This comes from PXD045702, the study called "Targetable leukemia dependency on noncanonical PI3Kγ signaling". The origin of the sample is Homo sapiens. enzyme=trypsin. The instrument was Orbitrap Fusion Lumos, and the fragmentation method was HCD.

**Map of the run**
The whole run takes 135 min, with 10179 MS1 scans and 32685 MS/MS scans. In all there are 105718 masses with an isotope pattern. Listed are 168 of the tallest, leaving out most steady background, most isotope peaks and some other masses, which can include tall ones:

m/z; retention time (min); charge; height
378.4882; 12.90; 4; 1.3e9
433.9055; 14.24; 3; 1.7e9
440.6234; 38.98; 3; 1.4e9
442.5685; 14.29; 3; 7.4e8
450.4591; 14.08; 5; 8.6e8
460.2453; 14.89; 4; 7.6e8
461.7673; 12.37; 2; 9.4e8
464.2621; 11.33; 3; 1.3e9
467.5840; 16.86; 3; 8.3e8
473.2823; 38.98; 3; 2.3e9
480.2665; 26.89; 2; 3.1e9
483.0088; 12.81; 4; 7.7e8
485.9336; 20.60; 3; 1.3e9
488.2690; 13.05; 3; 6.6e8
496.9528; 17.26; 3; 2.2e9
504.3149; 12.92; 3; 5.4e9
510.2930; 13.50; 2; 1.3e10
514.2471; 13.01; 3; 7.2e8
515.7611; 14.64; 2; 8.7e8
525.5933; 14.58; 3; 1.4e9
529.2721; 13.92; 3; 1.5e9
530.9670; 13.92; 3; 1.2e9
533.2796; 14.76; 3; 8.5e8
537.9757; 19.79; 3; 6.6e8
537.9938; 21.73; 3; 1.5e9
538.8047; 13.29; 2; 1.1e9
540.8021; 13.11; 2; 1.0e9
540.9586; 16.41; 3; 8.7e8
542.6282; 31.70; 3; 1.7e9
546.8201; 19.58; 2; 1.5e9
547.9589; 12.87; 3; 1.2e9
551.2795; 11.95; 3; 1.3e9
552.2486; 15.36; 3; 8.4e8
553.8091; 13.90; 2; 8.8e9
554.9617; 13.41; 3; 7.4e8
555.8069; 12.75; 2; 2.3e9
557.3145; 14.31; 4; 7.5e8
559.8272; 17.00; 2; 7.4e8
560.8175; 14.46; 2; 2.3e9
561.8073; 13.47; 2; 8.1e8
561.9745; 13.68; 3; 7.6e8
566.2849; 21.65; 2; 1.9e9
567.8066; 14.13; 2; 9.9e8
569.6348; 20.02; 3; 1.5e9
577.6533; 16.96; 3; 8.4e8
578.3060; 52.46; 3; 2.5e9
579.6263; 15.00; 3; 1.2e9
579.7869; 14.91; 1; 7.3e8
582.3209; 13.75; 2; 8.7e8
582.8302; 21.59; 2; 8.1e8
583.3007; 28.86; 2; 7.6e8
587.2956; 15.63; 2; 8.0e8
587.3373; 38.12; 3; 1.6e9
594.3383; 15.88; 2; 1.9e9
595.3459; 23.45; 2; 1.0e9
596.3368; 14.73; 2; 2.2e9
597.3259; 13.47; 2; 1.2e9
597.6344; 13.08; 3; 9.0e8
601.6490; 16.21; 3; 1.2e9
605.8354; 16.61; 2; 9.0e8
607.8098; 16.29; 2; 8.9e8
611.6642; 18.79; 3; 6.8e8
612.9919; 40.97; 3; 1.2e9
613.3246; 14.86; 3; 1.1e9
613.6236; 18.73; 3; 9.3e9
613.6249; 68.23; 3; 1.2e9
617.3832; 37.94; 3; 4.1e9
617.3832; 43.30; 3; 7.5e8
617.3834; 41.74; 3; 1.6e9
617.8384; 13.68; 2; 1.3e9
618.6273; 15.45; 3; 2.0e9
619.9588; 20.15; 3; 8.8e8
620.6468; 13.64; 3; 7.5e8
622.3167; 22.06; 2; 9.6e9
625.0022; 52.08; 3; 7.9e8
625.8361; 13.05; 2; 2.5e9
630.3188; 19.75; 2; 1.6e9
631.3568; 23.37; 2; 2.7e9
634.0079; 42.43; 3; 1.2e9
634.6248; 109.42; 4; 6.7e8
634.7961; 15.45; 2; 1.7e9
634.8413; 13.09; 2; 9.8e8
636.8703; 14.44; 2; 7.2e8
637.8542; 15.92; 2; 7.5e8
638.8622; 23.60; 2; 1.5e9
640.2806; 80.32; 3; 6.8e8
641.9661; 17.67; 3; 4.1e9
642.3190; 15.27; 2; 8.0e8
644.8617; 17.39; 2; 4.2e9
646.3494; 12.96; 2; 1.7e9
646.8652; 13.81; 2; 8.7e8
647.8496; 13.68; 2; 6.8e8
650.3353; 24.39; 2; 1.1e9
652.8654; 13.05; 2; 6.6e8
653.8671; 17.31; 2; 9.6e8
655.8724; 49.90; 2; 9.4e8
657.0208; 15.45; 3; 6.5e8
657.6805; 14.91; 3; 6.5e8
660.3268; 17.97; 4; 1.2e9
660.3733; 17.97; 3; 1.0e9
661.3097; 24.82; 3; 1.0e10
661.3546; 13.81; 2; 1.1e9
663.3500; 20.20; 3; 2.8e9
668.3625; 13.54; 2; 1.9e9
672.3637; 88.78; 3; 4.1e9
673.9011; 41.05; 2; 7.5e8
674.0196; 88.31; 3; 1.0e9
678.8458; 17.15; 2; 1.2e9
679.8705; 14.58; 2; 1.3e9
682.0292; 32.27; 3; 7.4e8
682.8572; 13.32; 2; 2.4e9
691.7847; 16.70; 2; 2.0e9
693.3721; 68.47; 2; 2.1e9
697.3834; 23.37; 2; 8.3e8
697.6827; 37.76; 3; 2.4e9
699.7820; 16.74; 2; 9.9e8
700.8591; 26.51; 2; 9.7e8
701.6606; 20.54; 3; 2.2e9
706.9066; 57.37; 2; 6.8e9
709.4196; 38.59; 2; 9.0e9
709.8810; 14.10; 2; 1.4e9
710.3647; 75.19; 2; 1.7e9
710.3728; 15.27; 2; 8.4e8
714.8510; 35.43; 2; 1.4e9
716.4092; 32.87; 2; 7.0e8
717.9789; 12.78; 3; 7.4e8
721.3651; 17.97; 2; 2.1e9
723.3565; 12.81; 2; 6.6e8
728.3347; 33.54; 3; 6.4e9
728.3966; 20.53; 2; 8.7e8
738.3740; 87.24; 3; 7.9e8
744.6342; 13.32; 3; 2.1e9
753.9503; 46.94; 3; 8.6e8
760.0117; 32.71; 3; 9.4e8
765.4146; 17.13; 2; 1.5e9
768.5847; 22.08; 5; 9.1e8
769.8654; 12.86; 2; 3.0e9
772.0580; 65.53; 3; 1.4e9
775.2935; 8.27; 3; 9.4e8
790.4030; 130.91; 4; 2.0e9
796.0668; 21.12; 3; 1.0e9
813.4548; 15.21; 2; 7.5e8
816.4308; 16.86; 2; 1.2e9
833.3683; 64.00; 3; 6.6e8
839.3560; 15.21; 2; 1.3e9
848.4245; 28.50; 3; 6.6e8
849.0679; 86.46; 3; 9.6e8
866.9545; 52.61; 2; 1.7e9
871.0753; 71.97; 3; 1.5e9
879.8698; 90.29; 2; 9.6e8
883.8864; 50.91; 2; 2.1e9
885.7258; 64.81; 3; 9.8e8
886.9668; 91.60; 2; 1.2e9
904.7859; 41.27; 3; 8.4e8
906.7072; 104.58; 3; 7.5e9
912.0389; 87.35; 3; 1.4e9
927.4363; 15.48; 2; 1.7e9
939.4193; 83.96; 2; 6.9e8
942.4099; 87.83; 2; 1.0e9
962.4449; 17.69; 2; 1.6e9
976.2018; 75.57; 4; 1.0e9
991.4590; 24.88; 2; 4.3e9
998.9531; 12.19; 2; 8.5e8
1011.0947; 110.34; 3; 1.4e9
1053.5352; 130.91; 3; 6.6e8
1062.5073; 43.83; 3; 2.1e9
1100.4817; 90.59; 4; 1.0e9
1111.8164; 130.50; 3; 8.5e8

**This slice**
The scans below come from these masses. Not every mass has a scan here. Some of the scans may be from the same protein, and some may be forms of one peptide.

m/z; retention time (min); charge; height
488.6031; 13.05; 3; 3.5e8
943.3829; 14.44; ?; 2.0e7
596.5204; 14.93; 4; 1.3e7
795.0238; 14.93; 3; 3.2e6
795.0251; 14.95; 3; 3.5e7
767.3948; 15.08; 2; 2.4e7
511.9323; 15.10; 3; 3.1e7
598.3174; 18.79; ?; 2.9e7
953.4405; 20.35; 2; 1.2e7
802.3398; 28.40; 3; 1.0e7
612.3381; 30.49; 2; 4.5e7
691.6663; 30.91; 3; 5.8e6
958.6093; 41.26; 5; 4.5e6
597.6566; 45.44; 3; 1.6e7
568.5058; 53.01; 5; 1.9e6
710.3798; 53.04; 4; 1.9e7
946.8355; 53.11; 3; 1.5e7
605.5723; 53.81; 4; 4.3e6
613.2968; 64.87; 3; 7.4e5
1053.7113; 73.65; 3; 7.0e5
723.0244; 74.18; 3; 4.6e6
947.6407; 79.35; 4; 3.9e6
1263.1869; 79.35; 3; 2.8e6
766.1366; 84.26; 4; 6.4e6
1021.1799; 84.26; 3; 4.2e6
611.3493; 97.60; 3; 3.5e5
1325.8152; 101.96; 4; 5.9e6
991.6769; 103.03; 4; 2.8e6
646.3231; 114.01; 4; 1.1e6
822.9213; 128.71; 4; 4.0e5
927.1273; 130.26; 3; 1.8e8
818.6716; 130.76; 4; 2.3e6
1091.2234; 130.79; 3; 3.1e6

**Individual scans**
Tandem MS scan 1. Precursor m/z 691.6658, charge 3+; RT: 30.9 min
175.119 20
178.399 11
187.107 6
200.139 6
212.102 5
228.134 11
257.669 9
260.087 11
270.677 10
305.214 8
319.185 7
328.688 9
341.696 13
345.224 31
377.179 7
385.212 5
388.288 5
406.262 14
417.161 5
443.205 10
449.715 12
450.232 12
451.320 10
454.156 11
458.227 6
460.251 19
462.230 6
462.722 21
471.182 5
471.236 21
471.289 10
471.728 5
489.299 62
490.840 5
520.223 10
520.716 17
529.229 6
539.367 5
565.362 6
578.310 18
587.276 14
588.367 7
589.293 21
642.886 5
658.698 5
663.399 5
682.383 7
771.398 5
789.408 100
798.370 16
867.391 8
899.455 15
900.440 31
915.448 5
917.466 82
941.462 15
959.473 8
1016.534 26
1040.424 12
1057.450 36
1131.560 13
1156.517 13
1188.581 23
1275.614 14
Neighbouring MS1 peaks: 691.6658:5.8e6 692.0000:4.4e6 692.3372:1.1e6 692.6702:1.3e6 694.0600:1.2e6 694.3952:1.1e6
Best hit: [TMTpro]-TT[Phospho]PNSGDVQVTEDAVR, 0.98
Peak labels: y1 = 175.119 | y3 = 345.224 | y4 = 460.251 | y5 = 589.293 | y7 = 789.408 | y8 = 917.466 | y9 = 1016.534 | y10 = 1131.560 | y11 = 1188.581 | y12 = 1275.614 | b1 = 406.262 | b2 = 587.276 | b4 = 798.370 | b7 = 1057.450 | b8 = 1156.517 | y7-H2O = 771.398 | y8-H2O = 899.455 | y8-NH3 = 900.440 | y8-H2O++ = 450.232 | b2-H3PO4 = 489.299 | b5-H2O = 867.391 | b7-H3PO4 = 959.473 | b7-NH3 = 1040.424 | internal VQ-CO = 200.139 | internal PN = 212.102 | internal VQ = 228.134 | internal SGD = 260.087 | internal TEDA = 417.161 | internal PNSGD = 471.182 | whole tag = 305.214

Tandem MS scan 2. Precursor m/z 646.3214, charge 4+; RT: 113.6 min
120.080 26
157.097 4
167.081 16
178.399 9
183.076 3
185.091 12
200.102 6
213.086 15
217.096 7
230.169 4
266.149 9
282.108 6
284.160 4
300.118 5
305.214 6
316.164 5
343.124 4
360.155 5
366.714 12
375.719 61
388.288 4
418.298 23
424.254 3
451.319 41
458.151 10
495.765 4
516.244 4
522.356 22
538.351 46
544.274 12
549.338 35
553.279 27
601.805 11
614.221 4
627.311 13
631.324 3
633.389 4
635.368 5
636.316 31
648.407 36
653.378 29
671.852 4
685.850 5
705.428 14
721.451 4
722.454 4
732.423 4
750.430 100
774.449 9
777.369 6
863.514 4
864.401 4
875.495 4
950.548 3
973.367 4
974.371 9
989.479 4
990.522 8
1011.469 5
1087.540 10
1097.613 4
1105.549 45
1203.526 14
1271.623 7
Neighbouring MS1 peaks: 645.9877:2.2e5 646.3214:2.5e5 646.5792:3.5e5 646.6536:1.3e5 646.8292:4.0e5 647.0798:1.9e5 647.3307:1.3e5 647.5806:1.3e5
Best hit: unassigned

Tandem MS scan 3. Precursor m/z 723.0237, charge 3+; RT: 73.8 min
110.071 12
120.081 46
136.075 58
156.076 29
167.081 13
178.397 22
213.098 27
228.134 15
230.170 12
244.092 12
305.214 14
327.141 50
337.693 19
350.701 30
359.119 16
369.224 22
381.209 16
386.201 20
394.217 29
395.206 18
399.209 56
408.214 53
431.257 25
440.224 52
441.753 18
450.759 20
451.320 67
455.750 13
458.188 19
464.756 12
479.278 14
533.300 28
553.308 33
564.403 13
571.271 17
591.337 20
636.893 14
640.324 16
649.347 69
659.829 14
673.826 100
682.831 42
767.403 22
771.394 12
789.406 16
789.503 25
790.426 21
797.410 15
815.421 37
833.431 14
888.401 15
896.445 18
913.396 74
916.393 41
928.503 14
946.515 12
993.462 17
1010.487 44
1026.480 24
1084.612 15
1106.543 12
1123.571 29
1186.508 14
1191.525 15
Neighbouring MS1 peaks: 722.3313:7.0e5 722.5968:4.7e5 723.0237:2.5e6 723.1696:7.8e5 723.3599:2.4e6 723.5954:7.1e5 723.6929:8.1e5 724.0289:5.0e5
Best hit: [TMTpro]-SSTS[Phospho]PSIINEDVIINGH, 0.75; or [TMTpro]-SST[Phospho]SPSIINEDVIINGH, 0.20
Too few site-determining ions to place the modification firmly.
Peak labels, taking the likeliest candidate: y1 = 156.076 | y2 = 213.098 | y3 = 327.141 | y4 = 440.224 | y5 = 553.308 | y7 = 767.403 | y8 = 896.445 | y9 = 1010.487 | y10 = 1123.571 | b2 = 479.278 | y9-NH3 = 993.462 | y10-NH3 = 1106.543 | b4-H3PO4 = 649.347 | b6-H3PO4 = 833.431 | b6-H2O = 913.396 | b7-H3PO4 = 946.515 | b7-H2O = 1026.480 | internal NED = 359.119 | internal NEDV = 458.188 | imm. H = 110.071 | whole tag = 305.214

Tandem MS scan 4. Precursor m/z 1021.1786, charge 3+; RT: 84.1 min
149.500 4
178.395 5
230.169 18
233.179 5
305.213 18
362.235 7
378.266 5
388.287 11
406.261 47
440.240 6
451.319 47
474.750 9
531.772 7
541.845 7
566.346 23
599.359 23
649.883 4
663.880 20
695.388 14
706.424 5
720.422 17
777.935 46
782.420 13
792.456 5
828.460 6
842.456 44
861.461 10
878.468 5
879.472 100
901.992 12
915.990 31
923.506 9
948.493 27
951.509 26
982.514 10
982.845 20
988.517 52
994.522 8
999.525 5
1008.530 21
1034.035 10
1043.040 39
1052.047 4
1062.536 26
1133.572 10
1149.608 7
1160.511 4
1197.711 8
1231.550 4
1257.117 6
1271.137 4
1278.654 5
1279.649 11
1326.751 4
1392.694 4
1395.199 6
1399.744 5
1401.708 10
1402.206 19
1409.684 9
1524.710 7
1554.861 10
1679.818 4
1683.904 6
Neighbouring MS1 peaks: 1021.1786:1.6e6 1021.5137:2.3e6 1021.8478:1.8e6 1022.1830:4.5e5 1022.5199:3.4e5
Best hit: [TMTpro]-TPFK[TMTpro]DEIDEFANS[Phospho]PSEDK[TMTpro], 0.99
Peak labels: y1 = 451.319 | y2 = 566.346 | y3 = 695.388 | y4 = 782.420 | y5 = 879.472 | y5++ = 440.240 | y7 = 1160.511 | y8 = 1231.550 | b1 = 406.261 | b4++ = 541.845 | b5 = 1197.711 | b5++ = 599.359 | b6 = 1326.751 | b6++ = 663.880 | b7++ = 720.422 | b8 = 1554.861 | b8++ = 777.935 | b9 = 1683.904 | b9++ = 842.456 | b10++ = 915.990 | b11++ = 951.509 | b12++ = 1008.530 | y5-H2O = 861.461 | y6-H3PO4 = 948.493 | y6-H3PO4++ = 474.750 | y7-H3PO4 = 1062.536 | y7-H3PO4++ = 531.772 | y8-H3PO4 = 1133.572 | y10-H3PO4 = 1409.684 | y11-H3PO4 = 1524.710 | y17-H3PO4++ = 1279.649 | b12-H2O++ = 999.525 | b13-H3PO4++ = 1043.040 | b17-H3PO4++ = 1257.117 | a1 = 378.266 | precursor-H3PO4+++ = 988.517 | internal PFK[TMTpro]D = 792.456 | whole tag = 305.213

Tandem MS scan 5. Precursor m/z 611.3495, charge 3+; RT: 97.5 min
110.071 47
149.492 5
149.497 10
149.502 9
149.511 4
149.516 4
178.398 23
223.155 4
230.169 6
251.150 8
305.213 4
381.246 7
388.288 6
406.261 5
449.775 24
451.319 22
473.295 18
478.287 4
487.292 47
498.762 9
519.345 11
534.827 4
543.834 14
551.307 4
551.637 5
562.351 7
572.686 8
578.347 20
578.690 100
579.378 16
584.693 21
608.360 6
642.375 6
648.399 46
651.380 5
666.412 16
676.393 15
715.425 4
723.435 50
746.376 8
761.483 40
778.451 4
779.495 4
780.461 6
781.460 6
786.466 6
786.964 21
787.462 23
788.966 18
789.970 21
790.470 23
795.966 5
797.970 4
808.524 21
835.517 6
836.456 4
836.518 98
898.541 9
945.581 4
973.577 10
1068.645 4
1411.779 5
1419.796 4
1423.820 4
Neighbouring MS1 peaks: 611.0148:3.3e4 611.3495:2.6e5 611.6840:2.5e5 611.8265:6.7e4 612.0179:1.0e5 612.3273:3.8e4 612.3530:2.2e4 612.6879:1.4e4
Best hit: [TMTpro]-TLFGLHLS[Phospho]QK[TMTpro], 0.99
Peak labels: y1 = 451.319 | y2 = 579.378 | y3 = 746.376 | y5++ = 498.762 | b1 = 406.261 | b2 = 519.345 | b3 = 666.412 | b4 = 723.435 | b5 = 836.518 | b6 = 973.577 | b6++ = 487.292 | b7++ = 543.834 | y2-NH3 = 562.351 | y4-H3PO4 = 761.483 | y4-H3PO4++ = 381.246 | y5-H3PO4 = 898.541 | y5-H3PO4++ = 449.775 | y8-H3PO4++ = 608.360 | b3-H2O = 648.399 | b6-H2O++ = 478.287 | b7-H2O = 1068.645 | b7-H2O++ = 534.827 | b8-H3PO4++ = 578.347 | b9-H3PO4++ = 642.375 | a5 = 808.524 | a6 = 945.581 | precursor-H3PO4+++ = 578.690 | internal LH-CO = 223.155 | internal LH = 251.150 | imm. H = 110.071 | whole tag = 305.213

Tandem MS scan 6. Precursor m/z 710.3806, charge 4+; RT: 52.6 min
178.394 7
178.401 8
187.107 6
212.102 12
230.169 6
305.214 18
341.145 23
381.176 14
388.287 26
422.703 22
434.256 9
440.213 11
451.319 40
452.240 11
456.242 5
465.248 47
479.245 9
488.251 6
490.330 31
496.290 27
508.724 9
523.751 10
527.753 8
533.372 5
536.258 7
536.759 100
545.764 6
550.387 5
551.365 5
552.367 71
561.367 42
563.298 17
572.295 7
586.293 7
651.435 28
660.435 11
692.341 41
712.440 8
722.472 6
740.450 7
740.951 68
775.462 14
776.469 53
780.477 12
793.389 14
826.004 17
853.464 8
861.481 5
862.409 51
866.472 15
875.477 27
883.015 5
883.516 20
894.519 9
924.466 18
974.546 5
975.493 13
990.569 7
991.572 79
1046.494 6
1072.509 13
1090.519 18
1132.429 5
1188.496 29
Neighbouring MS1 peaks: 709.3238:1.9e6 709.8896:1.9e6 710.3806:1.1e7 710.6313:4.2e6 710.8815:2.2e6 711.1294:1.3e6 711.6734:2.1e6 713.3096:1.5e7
Best hit: [TMTpro]-EEETS[Phospho]IDVAGK[TMTpro]PNEVTK[TMTpro], 0.98
Peak labels: y1 = 451.319 | y2 = 552.367 | y3 = 651.435 | y4 = 780.477 | y5 = 894.519 | y6 = 991.572 | y6++ = 496.290 | y7++ = 712.440 | y8++ = 740.951 | y9++ = 776.469 | y10++ = 826.004 | y11++ = 883.516 | b1 = 434.256 | b2 = 563.298 | b3 = 692.341 | b4 = 793.389 | b7 = 1188.496 | b11++ = 924.466 | y6-NH3 = 974.546 | b5-H3PO4 = 862.409 | b6-H3PO4 = 975.493 | b7-H3PO4 = 1090.519 | b11-H3PO4++ = 875.477 | internal PN = 212.102 | internal PNE = 341.145 | internal PNEV = 440.213 | internal GK[TMTpro] = 490.330 | internal AGK[TMTpro] = 561.367 | internal VAGK[TMTpro] = 660.435 | whole tag = 305.214

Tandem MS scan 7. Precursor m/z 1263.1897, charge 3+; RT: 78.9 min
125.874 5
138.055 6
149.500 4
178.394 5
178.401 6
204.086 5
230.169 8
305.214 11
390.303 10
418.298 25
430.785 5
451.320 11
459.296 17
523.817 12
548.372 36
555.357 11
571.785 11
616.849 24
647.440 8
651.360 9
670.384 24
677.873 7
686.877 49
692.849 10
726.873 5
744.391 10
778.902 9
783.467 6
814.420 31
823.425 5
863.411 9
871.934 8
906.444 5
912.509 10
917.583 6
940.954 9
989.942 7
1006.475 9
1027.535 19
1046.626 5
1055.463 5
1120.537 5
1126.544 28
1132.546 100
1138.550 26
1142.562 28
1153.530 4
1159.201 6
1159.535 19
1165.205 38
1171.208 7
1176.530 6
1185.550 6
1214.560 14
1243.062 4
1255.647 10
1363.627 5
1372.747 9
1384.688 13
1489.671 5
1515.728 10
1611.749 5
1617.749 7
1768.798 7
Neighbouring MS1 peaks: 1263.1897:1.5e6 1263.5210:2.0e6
Best hit: [TMTpro]-IHDLEDDLEMS[Phospho]S[Phospho]DAS[Phospho]DAS[Phospho]GEEGGRVPK[TMTpro], 0.95
Peak labels: y1 = 451.320 | y2 = 548.372 | y3 = 647.440 | y5++ = 430.785 | y6 = 917.583 | y6++ = 459.296 | y7 = 1046.626 | y7++ = 523.817 | y9++ = 616.849 | b1 = 418.298 | b2 = 555.357 | b3 = 670.384 | b4 = 783.467 | b5 = 912.509 | b6 = 1027.535 | b7 = 1142.562 | b7++ = 571.785 | b8 = 1255.647 | b9 = 1384.688 | b9++ = 692.849 | b10 = 1515.728 | y10-H3PO4++ = 651.360 | y11-H3PO4 = 1372.747 | y11-H3PO4++ = 686.877 | y12-H3PO4++ = 744.391 | y14-H3PO4++ = 863.411 | a1 = 390.303 | whole tag = 305.214

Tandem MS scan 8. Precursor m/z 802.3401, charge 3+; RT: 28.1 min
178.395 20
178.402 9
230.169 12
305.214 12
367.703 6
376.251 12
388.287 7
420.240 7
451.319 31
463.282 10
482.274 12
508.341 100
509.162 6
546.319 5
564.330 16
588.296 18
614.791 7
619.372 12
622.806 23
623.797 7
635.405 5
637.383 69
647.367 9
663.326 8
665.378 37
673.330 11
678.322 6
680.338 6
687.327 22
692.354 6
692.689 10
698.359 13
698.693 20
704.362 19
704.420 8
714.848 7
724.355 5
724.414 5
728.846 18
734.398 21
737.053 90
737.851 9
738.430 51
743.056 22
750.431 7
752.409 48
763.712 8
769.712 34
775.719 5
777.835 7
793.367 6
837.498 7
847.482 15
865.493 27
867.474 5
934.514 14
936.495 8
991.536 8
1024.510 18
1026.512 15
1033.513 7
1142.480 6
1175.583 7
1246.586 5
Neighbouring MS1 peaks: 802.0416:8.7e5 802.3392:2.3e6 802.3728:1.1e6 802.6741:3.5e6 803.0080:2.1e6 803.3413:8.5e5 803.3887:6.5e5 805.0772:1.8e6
Best hit: [TMTpro]-ASTTSLS[Phospho]GS[Phospho]DS[Phospho]ETEGK[TMTpro], 0.95
Peak labels: y1 = 451.319 | y2 = 508.341 | y3 = 637.383 | y4 = 738.430 | y5 = 867.474 | b1 = 376.251 | b2 = 463.282 | b3 = 564.330 | b4 = 665.378 | b5 = 752.409 | b6 = 865.493 | y3-H2O = 619.372 | y6-H3PO4 = 936.495 | b3-H2O = 546.319 | b4-H2O = 647.367 | b5-H2O = 734.398 | b6-H2O = 847.482 | b7-H3PO4 = 934.514 | b8-H3PO4 = 991.536 | a5 = 724.414 | a6 = 837.498 | whole tag = 305.214

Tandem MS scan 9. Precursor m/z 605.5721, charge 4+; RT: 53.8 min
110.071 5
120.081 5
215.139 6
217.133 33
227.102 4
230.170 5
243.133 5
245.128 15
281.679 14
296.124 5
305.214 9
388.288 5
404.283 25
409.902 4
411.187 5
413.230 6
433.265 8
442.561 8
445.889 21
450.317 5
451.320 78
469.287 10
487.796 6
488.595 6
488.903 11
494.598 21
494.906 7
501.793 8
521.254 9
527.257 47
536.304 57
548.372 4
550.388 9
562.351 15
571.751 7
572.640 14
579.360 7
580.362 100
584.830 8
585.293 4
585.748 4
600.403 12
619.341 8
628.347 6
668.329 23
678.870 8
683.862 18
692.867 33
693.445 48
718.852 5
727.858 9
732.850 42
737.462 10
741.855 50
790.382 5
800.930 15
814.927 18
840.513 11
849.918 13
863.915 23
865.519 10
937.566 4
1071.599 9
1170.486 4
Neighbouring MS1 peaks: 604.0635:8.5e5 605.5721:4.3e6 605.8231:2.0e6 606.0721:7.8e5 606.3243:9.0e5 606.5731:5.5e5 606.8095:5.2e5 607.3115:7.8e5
Best hit: [TMTpro]-VPVHQHS[Phospho]PSEPFLEK[TMTpro], 0.99
Peak labels: y1 = 451.320 | y2 = 580.362 | y3 = 693.445 | y4 = 840.513 | y5 = 937.566 | y5++ = 469.287 | b1 = 404.283 | b3 = 600.403 | b4 = 737.462 | b5 = 865.519 | b5++ = 433.265 | b6++ = 501.793 | b7++ = 585.293 | b10++ = 741.855 | b10+++ = 494.906 | b11++ = 790.382 | b11+++ = 527.257 | b12++ = 863.915 | y2-H2O = 562.351 | y2-H2O++ = 281.679 | b7-H3PO4 = 1071.599 | b7-H3PO4++ = 536.304 | b8-H3PO4++ = 584.830 | b9-H3PO4++ = 628.347 | b9-H2O++ = 668.329 | b10-H3PO4++ = 692.867 | b10-H2O++ = 732.850 | b12-H3PO4++ = 814.927 | internal LE-CO = 215.139 | internal PF-CO = 217.133 | internal EP = 227.102 | internal LE = 243.133 | internal PF = 245.128 | internal PSEP = 411.187 | imm. H = 110.071 | imm. F = 120.081 | whole tag = 305.214

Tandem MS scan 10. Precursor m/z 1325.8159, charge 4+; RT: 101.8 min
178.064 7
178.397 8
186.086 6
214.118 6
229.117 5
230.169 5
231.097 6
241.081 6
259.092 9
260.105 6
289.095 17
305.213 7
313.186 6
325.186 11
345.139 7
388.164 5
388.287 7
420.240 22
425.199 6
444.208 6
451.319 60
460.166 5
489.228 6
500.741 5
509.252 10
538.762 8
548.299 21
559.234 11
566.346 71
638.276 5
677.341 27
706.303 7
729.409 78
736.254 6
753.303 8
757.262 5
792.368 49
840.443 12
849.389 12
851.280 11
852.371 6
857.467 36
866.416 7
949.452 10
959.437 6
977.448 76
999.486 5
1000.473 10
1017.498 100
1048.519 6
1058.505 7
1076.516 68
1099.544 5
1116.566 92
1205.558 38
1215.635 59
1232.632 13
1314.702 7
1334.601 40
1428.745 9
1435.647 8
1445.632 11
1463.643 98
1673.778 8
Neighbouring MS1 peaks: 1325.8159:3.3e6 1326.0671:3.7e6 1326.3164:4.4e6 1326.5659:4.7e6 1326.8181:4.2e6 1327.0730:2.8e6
Best hit: [TMTpro]-DGAEDGQVEEEPLNS[Phospho]EDDVS[Phospho]DEEGQELFDTENVVVC[Carbamidomethyl]QYDK[TMTpro], 0.65; or [TMTpro]-DGAEDGQVEEEPLNS[Phospho]EDDVSDEEGQELFDT[Phospho]ENVVVC[Carbamidomethyl]QYDK[TMTpro], 0.20; or [TMTpro]-DGAEDGQVEEEPLNSEDDVS[Phospho]DEEGQELFDT[Phospho]ENVVVC[Carbamidomethyl]QYDK[TMTpro], 0.15
Too few site-determining ions to place the modification firmly.
Peak labels, taking the likeliest candidate: y1 = 451.319 | y2 = 566.346 | y3 = 729.409 | y4 = 857.467 | y5 = 1017.498 | y5++ = 509.252 | y6 = 1116.566 | y7 = 1215.635 | y8 = 1314.702 | y9 = 1428.745 | b1 = 420.240 | b3 = 548.299 | b4 = 677.341 | b5 = 792.368 | b6 = 849.389 | b7 = 977.448 | b8 = 1076.516 | b9 = 1205.558 | b10 = 1334.601 | b11 = 1463.643 | b13 = 1673.778 | y4-NH3 = 840.443 | y5-H2O = 999.486 | y5-NH3 = 1000.473 | y5-NH3++ = 500.741 | y6-NH3 = 1099.544 | b7-H2O = 959.437 | b8-H2O = 1058.505 | b11-H2O = 1445.632 | a7 = 949.452 | a8 = 1048.519 | a11 = 1435.647 | internal GQ = 186.086 | internal NV = 214.118 | internal VE = 229.117 | internal TE = 231.097 | internal EE-H2O = 241.081 | internal EE = 259.092 | internal VC[Carbamidomethyl] = 260.105 | internal C[Carbamidomethyl]Q = 289.095 | internal NVV = 313.186 | internal PLN = 325.186 | internal TEN = 345.139 | internal VC[Carbamidomethyl]Q = 388.164 | internal TENV = 444.208 | internal DTEN = 460.166 | internal PLNS[Phospho]ED = 736.254 | whole tag = 305.213

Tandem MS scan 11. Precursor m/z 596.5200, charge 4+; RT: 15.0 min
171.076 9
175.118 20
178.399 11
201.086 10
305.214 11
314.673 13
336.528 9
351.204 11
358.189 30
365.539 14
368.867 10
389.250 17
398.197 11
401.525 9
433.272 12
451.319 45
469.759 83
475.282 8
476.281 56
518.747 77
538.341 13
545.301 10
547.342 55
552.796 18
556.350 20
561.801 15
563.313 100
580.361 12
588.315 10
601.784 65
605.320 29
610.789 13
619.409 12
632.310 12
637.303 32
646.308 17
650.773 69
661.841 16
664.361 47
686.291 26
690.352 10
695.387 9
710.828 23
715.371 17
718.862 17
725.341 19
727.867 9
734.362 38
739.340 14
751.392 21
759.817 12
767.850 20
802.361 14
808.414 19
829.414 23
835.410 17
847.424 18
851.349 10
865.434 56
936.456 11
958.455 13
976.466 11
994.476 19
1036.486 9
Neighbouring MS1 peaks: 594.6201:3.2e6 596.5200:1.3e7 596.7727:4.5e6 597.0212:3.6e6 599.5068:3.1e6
Best hit: [TMTpro]-GNS[Phospho]RPGT[Phospho]PSAEGGSTSSTLR, 0.98
Peak labels: y1 = 175.118 | y3 = 389.250 | y5 = 563.313 | y6 = 664.361 | y7 = 751.392 | y8 = 808.414 | y9 = 865.434 | y10 = 994.476 | b2 = 476.281 | b11++ = 759.817 | y7-NH3 = 734.362 | y9-H2O = 847.424 | y10-H2O = 976.466 | b3-H3PO4 = 545.301 | b4-H3PO4++ = 351.204 | b7-H3PO4 = 1036.486 | b7-H3PO4++ = 518.747 | b9-H3PO4++ = 610.789 | b9-H2O++ = 650.773 | b10-H3PO4++ = 646.308 | b10-H2O++ = 686.291 | b11-H3PO4++ = 710.828 | b12-H3PO4++ = 739.340 | b13-H3PO4++ = 767.850 | b14-H2O++ = 851.349 | internal AE = 201.086 | whole tag = 305.214

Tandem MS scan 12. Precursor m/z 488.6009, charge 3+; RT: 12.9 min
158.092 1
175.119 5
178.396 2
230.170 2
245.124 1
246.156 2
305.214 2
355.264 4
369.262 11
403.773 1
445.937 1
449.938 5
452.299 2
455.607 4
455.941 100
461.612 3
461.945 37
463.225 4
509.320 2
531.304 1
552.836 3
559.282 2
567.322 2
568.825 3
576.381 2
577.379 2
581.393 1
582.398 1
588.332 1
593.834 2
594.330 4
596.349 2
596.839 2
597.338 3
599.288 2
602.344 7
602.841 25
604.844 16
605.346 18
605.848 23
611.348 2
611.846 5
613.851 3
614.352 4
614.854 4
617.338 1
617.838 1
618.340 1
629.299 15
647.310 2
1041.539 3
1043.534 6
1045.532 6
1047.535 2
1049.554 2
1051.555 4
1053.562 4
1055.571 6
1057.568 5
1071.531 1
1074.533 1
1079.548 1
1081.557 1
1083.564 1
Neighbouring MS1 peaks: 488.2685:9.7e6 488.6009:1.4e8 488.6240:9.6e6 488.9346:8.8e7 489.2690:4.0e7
Best hit: [TMTpro]-K[TMTpro]PS[Phospho]GGSSR, 0.99
Peak labels: y1 = 175.119 | y5 = 463.225 | b1++ = 369.262 | y1-NH3 = 158.092 | y2-NH3 = 245.124 | y7-H3PO4 = 629.299 | b3-H3PO4++ = 452.299 | b5-H3PO4++ = 509.320 | b6-H3PO4++ = 552.836 | b7-H3PO4++ = 596.349 | precursor-H3PO4+++ = 455.941 | whole tag = 305.214

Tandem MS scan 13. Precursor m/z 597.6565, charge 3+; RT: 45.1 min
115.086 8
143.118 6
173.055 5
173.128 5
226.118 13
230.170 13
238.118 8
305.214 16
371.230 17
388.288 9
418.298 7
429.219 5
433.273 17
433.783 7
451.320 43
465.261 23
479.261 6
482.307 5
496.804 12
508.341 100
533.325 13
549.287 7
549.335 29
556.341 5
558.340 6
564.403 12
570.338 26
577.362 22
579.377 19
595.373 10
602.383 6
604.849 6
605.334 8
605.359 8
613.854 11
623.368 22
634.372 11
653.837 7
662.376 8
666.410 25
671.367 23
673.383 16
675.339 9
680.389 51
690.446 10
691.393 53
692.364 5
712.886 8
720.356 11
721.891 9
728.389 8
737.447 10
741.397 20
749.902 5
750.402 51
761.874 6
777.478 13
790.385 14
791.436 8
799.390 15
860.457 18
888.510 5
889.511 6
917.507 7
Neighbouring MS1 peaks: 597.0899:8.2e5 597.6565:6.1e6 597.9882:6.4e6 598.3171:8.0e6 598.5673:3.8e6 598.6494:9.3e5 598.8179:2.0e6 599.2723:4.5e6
Best hit: [TMTpro]-LDTGPQSLS[Phospho]GK[TMTpro], 0.85; or [TMTpro]-LDTGPQS[Phospho]LSGK[TMTpro], 0.10
Too few site-determining ions to place the modification firmly.
Peak labels, taking the likeliest candidate: y1 = 451.320 | y2 = 508.341 | y3 = 675.339 | b1 = 418.298 | b2 = 533.325 | b3 = 634.372 | b4 = 691.393 | y3-H3PO4 = 577.362 | y4-H3PO4 = 690.446 | y5-H3PO4 = 777.478 | b4-H2O = 673.383 | whole tag = 305.214

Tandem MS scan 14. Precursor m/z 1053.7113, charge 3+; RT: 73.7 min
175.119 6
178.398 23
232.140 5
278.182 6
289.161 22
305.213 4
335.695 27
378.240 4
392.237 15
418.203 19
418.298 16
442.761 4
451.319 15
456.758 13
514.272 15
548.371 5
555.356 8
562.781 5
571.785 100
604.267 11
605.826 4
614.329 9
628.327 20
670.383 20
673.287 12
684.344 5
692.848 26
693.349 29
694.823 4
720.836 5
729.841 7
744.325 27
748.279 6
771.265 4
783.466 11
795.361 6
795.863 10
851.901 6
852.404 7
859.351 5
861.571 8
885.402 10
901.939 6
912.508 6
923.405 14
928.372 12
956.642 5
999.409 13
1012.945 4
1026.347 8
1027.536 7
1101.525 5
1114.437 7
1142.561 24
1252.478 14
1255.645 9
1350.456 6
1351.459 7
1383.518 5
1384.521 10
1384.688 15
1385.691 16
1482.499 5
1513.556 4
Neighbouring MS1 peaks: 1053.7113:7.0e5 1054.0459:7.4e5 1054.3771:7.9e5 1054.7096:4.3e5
Relative to scan 7, this peptide measures about 628.44 Da lighter. Shared peaks include that scan's b4, b5, b6, b7, b7++, b8, b9 and b9++.
Best hit: [TMTpro]-IHDLEDDLEMS[Phospho]S[Phospho]DAS[Phospho]DAS[Phospho]GEEGGR, 0.90
Peak labels: y1 = 175.119 | y2 = 232.140 | y3 = 289.161 | y4 = 418.203 | y6 = 604.267 | y7 = 771.265 | b1 = 418.298 | b2 = 555.356 | b2++ = 278.182 | b3 = 670.383 | b3++ = 335.695 | b4 = 783.466 | b4++ = 392.237 | b5 = 912.508 | b5++ = 456.758 | b6 = 1027.536 | b6++ = 514.272 | b7 = 1142.561 | b7++ = 571.785 | b8 = 1255.645 | b8++ = 628.327 | b9 = 1384.688 | b9++ = 692.848 | y7-H3PO4 = 673.287 | y8-H3PO4 = 744.325 | y9-H3PO4 = 859.351 | y10-H3PO4 = 1026.347 | b7-H2O++ = 562.781 | whole tag = 305.213 | b9++ 13C = 693.349 | b9 13C = 1385.691

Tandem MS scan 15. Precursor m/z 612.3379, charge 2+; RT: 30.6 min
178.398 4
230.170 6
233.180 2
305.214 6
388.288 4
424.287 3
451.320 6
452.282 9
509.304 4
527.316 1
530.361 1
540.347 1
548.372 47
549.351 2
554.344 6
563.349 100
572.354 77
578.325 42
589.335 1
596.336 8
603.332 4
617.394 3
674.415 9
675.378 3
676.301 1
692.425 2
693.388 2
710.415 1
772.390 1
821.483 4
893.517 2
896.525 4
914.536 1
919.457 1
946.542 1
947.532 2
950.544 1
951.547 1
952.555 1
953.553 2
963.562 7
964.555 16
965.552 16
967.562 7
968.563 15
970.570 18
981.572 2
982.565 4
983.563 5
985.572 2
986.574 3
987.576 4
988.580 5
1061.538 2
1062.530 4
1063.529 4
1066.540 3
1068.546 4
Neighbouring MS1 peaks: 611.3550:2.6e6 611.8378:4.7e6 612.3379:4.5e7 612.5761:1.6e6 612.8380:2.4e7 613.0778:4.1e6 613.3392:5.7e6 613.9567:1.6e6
Best hit: unassigned

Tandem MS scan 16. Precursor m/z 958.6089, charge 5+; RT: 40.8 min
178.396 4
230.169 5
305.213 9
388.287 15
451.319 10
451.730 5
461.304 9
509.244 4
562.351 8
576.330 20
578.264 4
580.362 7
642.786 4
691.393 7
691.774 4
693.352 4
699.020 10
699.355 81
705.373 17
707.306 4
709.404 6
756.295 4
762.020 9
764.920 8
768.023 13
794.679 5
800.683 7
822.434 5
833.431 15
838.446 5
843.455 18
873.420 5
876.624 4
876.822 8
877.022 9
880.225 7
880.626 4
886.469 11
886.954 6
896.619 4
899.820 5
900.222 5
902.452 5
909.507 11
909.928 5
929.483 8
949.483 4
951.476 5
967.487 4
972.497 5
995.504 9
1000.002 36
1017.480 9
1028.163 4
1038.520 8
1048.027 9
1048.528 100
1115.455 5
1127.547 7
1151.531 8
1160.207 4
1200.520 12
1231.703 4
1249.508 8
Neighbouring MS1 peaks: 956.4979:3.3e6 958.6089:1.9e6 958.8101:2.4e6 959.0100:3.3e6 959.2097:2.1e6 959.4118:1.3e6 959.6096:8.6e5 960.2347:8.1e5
Best hit: [TMTpro]-GVDEQS[Phospho]DS[Phospho]S[Phospho]EES[Phospho]EEEK[TMTpro]PPEEDK[TMTpro]EEEEEK[TMTpro], 0.99
Peak labels: y1 = 451.319 | y2 = 580.362 | y3 = 709.404 | y4 = 838.446 | y5 = 967.487 | y7++ = 764.920 | y8++ = 822.434 | y9++ = 886.954 | y10++ = 951.476 | y11++ = 1000.002 | y12++ = 1048.528 | y12+++ = 699.355 | y13+++ = 843.455 | y14+++ = 886.469 | y15+++ = 929.483 | y16+++ = 972.497 | y17+++ = 1028.163 | b2 = 461.304 | b3 = 576.330 | b4 = 705.373 | b5 = 833.431 | b7 = 1115.455 | y2-H2O = 562.351 | y3-H2O = 691.393 | y5-H2O = 949.483 | b6-H3PO4 = 902.452 | b7-H3PO4 = 1017.480 | whole tag = 305.213

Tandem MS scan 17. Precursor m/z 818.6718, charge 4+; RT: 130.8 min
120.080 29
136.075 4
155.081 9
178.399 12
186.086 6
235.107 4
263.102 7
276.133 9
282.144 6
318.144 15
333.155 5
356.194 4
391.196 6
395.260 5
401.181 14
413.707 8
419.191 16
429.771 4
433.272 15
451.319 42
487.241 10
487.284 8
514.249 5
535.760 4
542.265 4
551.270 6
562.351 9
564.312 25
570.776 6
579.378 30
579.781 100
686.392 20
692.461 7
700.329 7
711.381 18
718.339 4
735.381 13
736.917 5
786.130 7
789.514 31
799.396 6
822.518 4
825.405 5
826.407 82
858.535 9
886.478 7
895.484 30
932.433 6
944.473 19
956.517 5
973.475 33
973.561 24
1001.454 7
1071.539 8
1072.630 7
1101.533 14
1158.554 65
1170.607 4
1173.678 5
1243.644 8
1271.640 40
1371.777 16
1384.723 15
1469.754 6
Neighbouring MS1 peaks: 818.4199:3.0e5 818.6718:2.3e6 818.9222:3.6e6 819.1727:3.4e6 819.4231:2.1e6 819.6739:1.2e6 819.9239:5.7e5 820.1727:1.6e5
Best hit: [TMTpro]-QMFDFQGLIPGYTPTTVDS[Phospho]PLQK[TMTpro], 0.99
Peak labels: y1 = 451.319 | y2 = 579.378 | y3 = 692.461 | y4 = 789.514 | y4++ = 395.260 | y5 = 956.517 | y6 = 1071.539 | y7 = 1170.607 | y10 = 1469.754 | y10++ = 735.381 | y14++ = 944.473 | b1 = 433.272 | b2 = 564.312 | b3 = 711.381 | b4 = 826.407 | b5 = 973.475 | b6 = 1101.533 | b7 = 1158.554 | b8 = 1271.640 | b9 = 1384.723 | y2-NH3 = 562.351 | y5-H3PO4 = 858.535 | y5-H3PO4++ = 429.771 | y6-H3PO4 = 973.561 | y6-H3PO4++ = 487.284 | y7-H3PO4 = 1072.630 | y8-H3PO4 = 1173.678 | y10-H3PO4 = 1371.777 | y10-H3PO4++ = 686.392 | y11-H3PO4++ = 736.917 | y14-H3PO4++ = 895.484 | a8 = 1243.644 | internal PG = 155.081 | internal QG = 186.086 | internal FD-CO = 235.107 | internal FD = 263.102 | internal FQ = 276.133 | internal PGY = 318.144 | internal FQG = 333.155 | internal PGYT = 419.191 | internal PTTVD = 514.249 | imm. F = 120.080 | imm. Y = 136.075

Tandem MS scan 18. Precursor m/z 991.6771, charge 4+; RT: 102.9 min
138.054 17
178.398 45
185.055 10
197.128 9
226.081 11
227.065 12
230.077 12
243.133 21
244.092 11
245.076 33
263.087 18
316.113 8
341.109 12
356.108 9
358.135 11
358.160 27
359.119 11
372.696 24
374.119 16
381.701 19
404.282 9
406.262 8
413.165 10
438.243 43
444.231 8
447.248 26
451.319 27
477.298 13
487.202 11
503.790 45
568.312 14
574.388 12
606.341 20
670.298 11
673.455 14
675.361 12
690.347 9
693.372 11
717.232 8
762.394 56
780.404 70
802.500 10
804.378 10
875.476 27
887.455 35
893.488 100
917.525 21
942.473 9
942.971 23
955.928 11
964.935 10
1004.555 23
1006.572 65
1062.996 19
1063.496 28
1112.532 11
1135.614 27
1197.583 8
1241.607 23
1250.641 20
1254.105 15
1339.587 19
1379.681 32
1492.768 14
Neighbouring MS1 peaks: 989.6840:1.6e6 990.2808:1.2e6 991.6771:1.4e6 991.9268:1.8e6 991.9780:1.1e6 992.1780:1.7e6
Best hit: [TMTpro]-TAESSLLEDEIAQGEELDS[Phospho]LDGGDEIENNENDE, 0.90
Peak labels: y2 = 263.087 | b1 = 406.262 | b2 = 477.298 | b3 = 606.341 | b4 = 693.372 | b5 = 780.404 | b6 = 893.488 | b7 = 1006.572 | b8 = 1135.614 | b9 = 1250.641 | b10 = 1379.681 | b11 = 1492.768 | y2-H2O = 245.076 | y3-H2O = 359.119 | y6-NH3 = 717.232 | b4-H2O = 675.361 | b5-H2O = 762.394 | b6-H2O = 875.476 | internal EN-H2O = 226.081 | internal ND = 230.077 | internal LE = 243.133 | internal EN = 244.092 | internal GEE = 316.113 | internal EDE-H2O = 356.108 | internal ENN = 358.135 | internal LED = 358.160 | internal EDE = 374.119 | internal LEDE = 487.202

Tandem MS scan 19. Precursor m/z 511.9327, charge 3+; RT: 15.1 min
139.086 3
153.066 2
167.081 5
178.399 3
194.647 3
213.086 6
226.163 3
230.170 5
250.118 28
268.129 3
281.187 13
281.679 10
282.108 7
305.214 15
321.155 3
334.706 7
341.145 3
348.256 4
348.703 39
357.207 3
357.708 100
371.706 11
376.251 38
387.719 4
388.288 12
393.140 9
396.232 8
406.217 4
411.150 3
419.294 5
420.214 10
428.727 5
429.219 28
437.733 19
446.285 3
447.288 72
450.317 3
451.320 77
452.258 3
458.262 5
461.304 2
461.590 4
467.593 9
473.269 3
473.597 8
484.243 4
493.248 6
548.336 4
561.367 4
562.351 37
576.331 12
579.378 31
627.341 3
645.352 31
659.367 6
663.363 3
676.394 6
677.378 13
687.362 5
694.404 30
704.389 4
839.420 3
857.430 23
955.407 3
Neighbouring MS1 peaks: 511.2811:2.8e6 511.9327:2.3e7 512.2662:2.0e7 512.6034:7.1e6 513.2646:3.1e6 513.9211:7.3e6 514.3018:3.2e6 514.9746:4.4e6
Best hit: [TMTpro]-AAES[Phospho]PDQK[TMTpro], 0.99
Peak labels: y1 = 451.320 | y1++ = 226.163 | y2 = 579.378 | y3 = 694.404 | y4++ = 396.232 | b1 = 376.251 | b2 = 447.288 | b3 = 576.331 | b6 = 955.407 | y2-H2O = 561.367 | y2-NH3 = 562.351 | y2-NH3++ = 281.679 | y3-H2O = 676.394 | y3-NH3 = 677.378 | y4-NH3++ = 387.719 | b4-H3PO4 = 645.352 | b6-H3PO4 = 857.430 | a1 = 348.256 | a2 = 419.294 | a3 = 548.336 | internal PD = 213.086 | internal PDQ = 341.145 | whole tag = 305.214

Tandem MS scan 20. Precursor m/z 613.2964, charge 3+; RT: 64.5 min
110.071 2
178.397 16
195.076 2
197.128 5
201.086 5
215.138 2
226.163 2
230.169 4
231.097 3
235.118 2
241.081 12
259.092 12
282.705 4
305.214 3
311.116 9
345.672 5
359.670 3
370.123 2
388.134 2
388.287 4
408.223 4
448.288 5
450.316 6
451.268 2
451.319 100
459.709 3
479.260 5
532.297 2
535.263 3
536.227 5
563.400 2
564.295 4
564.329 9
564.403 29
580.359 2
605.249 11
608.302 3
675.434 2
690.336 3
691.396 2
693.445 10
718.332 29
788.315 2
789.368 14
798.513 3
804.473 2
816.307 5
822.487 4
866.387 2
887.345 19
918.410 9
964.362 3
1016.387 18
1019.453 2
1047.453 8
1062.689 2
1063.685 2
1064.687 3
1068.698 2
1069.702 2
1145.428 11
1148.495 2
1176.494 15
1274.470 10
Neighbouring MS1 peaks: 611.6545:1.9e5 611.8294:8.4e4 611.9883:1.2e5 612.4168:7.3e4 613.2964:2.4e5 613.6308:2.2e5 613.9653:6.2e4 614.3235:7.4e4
Best hit: [Acetyl]-MHPQS[Phospho]LAEEEIK[TMTpro], 0.99
Peak labels: y1 = 451.319 | y1++ = 226.163 | y2 = 564.403 | y2++ = 282.705 | y3 = 693.445 | y4 = 822.487 | b2 = 311.116 | b4 = 536.227 | b6 = 816.307 | b7 = 887.345 | b8 = 1016.387 | b9 = 1145.428 | b10 = 1274.470 | y3-H2O = 675.434 | y4-H2O = 804.473 | b5-H3PO4 = 605.249 | b6-H3PO4 = 718.332 | b6-H3PO4++ = 359.670 | b7-H3PO4 = 789.368 | b8-H3PO4 = 918.410 | b8-H3PO4++ = 459.709 | b9-H3PO4 = 1047.453 | b10-H3PO4 = 1176.494 | a6 = 788.315 | internal AE = 201.086 | internal EE-CO = 231.097 | internal HP = 235.118 | internal EE-H2O = 241.081 | internal EE = 259.092 | internal EEE-H2O = 370.123 | internal EEE = 388.134 | imm. H = 110.071 | whole tag = 305.214

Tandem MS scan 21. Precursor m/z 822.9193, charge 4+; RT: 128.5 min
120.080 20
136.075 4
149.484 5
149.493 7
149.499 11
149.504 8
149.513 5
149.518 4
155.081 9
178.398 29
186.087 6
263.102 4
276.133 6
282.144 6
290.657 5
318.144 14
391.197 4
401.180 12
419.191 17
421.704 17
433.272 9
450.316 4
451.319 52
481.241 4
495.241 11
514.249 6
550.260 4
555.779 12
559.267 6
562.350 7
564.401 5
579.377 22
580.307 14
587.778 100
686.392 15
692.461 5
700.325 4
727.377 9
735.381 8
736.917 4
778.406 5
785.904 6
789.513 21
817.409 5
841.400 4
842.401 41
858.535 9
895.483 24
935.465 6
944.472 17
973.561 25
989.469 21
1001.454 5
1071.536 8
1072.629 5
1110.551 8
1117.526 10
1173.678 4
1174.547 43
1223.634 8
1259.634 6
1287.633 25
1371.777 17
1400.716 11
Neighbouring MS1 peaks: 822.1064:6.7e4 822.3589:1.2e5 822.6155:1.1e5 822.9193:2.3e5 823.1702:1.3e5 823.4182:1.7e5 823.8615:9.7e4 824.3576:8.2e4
Best hit: [TMTpro]-QM[Oxidation]FDFQGLIPGYTPTTVDS[Phospho]PLQK[TMTpro] picked at isotope +1, 0.99
Peak labels: y1 = 451.319 | y2 = 579.377 | y3 = 692.461 | y4 = 789.513 | y6 = 1071.536 | y10++ = 735.381 | y11++ = 785.904 | y14++ = 944.472 | y19++ = 1223.634 | b1 = 433.272 | b2 = 580.307 | b3 = 727.377 | b4 = 842.401 | b5 = 989.469 | b6 = 1117.526 | b7 = 1174.547 | b8 = 1287.633 | b9 = 1400.716 | y2-NH3 = 562.350 | y5-H3PO4 = 858.535 | y6-H3PO4 = 973.561 | y7-H3PO4 = 1072.629 | y8-H3PO4 = 1173.678 | y10-H3PO4 = 1371.777 | y10-H3PO4++ = 686.392 | y11-H3PO4++ = 736.917 | y14-H3PO4++ = 895.483 | y14-H2O++ = 935.465 | b4-CH4SO = 778.406 | b7-CH4SO = 1110.551 | a8 = 1259.634 | internal PG = 155.081 | internal QG = 186.087 | internal FD = 263.102 | internal FQ = 276.133 | internal PGY = 318.144 | internal PGYT = 419.191 | internal PTTVD = 514.249 | imm. F = 120.080 | imm. Y = 136.075

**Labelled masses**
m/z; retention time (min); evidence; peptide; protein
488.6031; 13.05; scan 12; [TMTpro]-K[TMTpro]PS[Phospho]GGSSR; GTF2F1
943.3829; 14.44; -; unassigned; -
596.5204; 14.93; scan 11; [TMTpro]-GNS[Phospho]RPGT[Phospho]PSAEGGSTSSTLR; GTF2F1
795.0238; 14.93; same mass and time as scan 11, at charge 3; [TMTpro]-GNS[Phospho]RPGT[Phospho]PSAEGGSTSSTLR; GTF2F1
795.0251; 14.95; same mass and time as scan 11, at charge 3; [TMTpro]-GNS[Phospho]RPGT[Phospho]PSAEGGSTSSTLR; GTF2F1
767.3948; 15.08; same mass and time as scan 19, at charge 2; [TMTpro]-AAES[Phospho]PDQK[TMTpro]; SLC16A1
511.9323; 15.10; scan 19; [TMTpro]-AAES[Phospho]PDQK[TMTpro]; SLC16A1
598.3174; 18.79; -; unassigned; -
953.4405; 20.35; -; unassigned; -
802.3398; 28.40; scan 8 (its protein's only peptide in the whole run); [TMTpro]-ASTTSLS[Phospho]GS[Phospho]DS[Phospho]ETEGK[TMTpro]; CMTR1 (rests on one peptide)
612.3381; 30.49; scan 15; unassigned; -
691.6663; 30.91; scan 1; [TMTpro]-TT[Phospho]PNSGDVQVTEDAVR; GTF2F1
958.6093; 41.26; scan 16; [TMTpro]-GVDEQS[Phospho]DS[Phospho]S[Phospho]EES[Phospho]EEEK[TMTpro]PPEEDK[TMTpro]EEEEEK[TMTpro]; GTF2F1
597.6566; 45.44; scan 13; [TMTpro]-LDTGPQSLS[Phospho]GK[TMTpro] (site uncertain); GTF2F1
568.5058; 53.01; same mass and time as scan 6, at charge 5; [TMTpro]-EEETS[Phospho]IDVAGK[TMTpro]PNEVTK[TMTpro]; SLC16A1
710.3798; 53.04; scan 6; [TMTpro]-EEETS[Phospho]IDVAGK[TMTpro]PNEVTK[TMTpro]; SLC16A1
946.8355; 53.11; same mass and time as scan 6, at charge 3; [TMTpro]-EEETS[Phospho]IDVAGK[TMTpro]PNEVTK[TMTpro]; SLC16A1
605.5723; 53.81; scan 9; [TMTpro]-VPVHQHS[Phospho]PSEPFLEK[TMTpro]; CHD7
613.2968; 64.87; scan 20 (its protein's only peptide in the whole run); [Acetyl]-MHPQS[Phospho]LAEEEIK[TMTpro]; ZMYND8 (or a close relative) (rests on one peptide)
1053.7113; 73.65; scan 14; [TMTpro]-IHDLEDDLEMS[Phospho]S[Phospho]DAS[Phospho]DAS[Phospho]GEEGGR; GTF2F1
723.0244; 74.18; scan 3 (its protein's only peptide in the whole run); [TMTpro]-SSTS[Phospho]PSIINEDVIINGH (site uncertain); PAIP2 (rests on one peptide)
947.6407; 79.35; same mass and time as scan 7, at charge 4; [TMTpro]-IHDLEDDLEMS[Phospho]S[Phospho]DAS[Phospho]DAS[Phospho]GEEGGRVPK[TMTpro]; GTF2F1
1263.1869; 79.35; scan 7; [TMTpro]-IHDLEDDLEMS[Phospho]S[Phospho]DAS[Phospho]DAS[Phospho]GEEGGRVPK[TMTpro]; GTF2F1
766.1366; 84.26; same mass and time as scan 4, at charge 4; [TMTpro]-TPFK[TMTpro]DEIDEFANS[Phospho]PSEDK[TMTpro]; CHD7
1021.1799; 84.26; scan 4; [TMTpro]-TPFK[TMTpro]DEIDEFANS[Phospho]PSEDK[TMTpro]; CHD7
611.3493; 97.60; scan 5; [TMTpro]-TLFGLHLS[Phospho]QK[TMTpro]; ATIC
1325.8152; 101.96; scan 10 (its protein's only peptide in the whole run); [TMTpro]-DGAEDGQVEEEPLNS[Phospho]EDDVS[Phospho]DEEGQELFDTENVVVC[Carbamidomethyl]QYDK[TMTpro] (site uncertain); GTF2A1 (rests on one peptide)
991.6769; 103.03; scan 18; [TMTpro]-TAESSLLEDEIAQGEELDS[Phospho]LDGGDEIENNENDE; CHD7
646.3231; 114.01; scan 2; unassigned; -
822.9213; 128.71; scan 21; [TMTpro]-QM[Oxidation]FDFQGLIPGYTPTTVDS[Phospho]PLQK[TMTpro] picked at isotope +1; CHD7
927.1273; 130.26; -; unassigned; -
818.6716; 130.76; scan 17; [TMTpro]-QMFDFQGLIPGYTPTTVDS[Phospho]PLQK[TMTpro]; CHD7
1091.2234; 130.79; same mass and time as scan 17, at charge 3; [TMTpro]-QMFDFQGLIPGYTPTTVDS[Phospho]PLQK[TMTpro]; CHD7

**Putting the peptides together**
- Scans 1, 7, 11, 12, 13, 14 and 16: 7 peptides of General transcription factor IIF subunit 1 (GTF2F1, P35269). These scans cover residues 207-233, 300-327, 375-402, 425-435 and 445-460 of its 517 residues.
- Scans 4, 9, 17, 18 and 21: 4 peptides of Chromodomain-helicase-DNA-binding protein 7 (CHD7, Q9P2D1). These scans cover residues 551-565, 1862-1879, 2338-2360 and 2965-2997 of its 2997 residues.
- Scans 6 and 19: 2 peptides of Monocarboxylate transporter 1 (SLC16A1, P53985). These scans cover residues 463-487 of its 500 residues.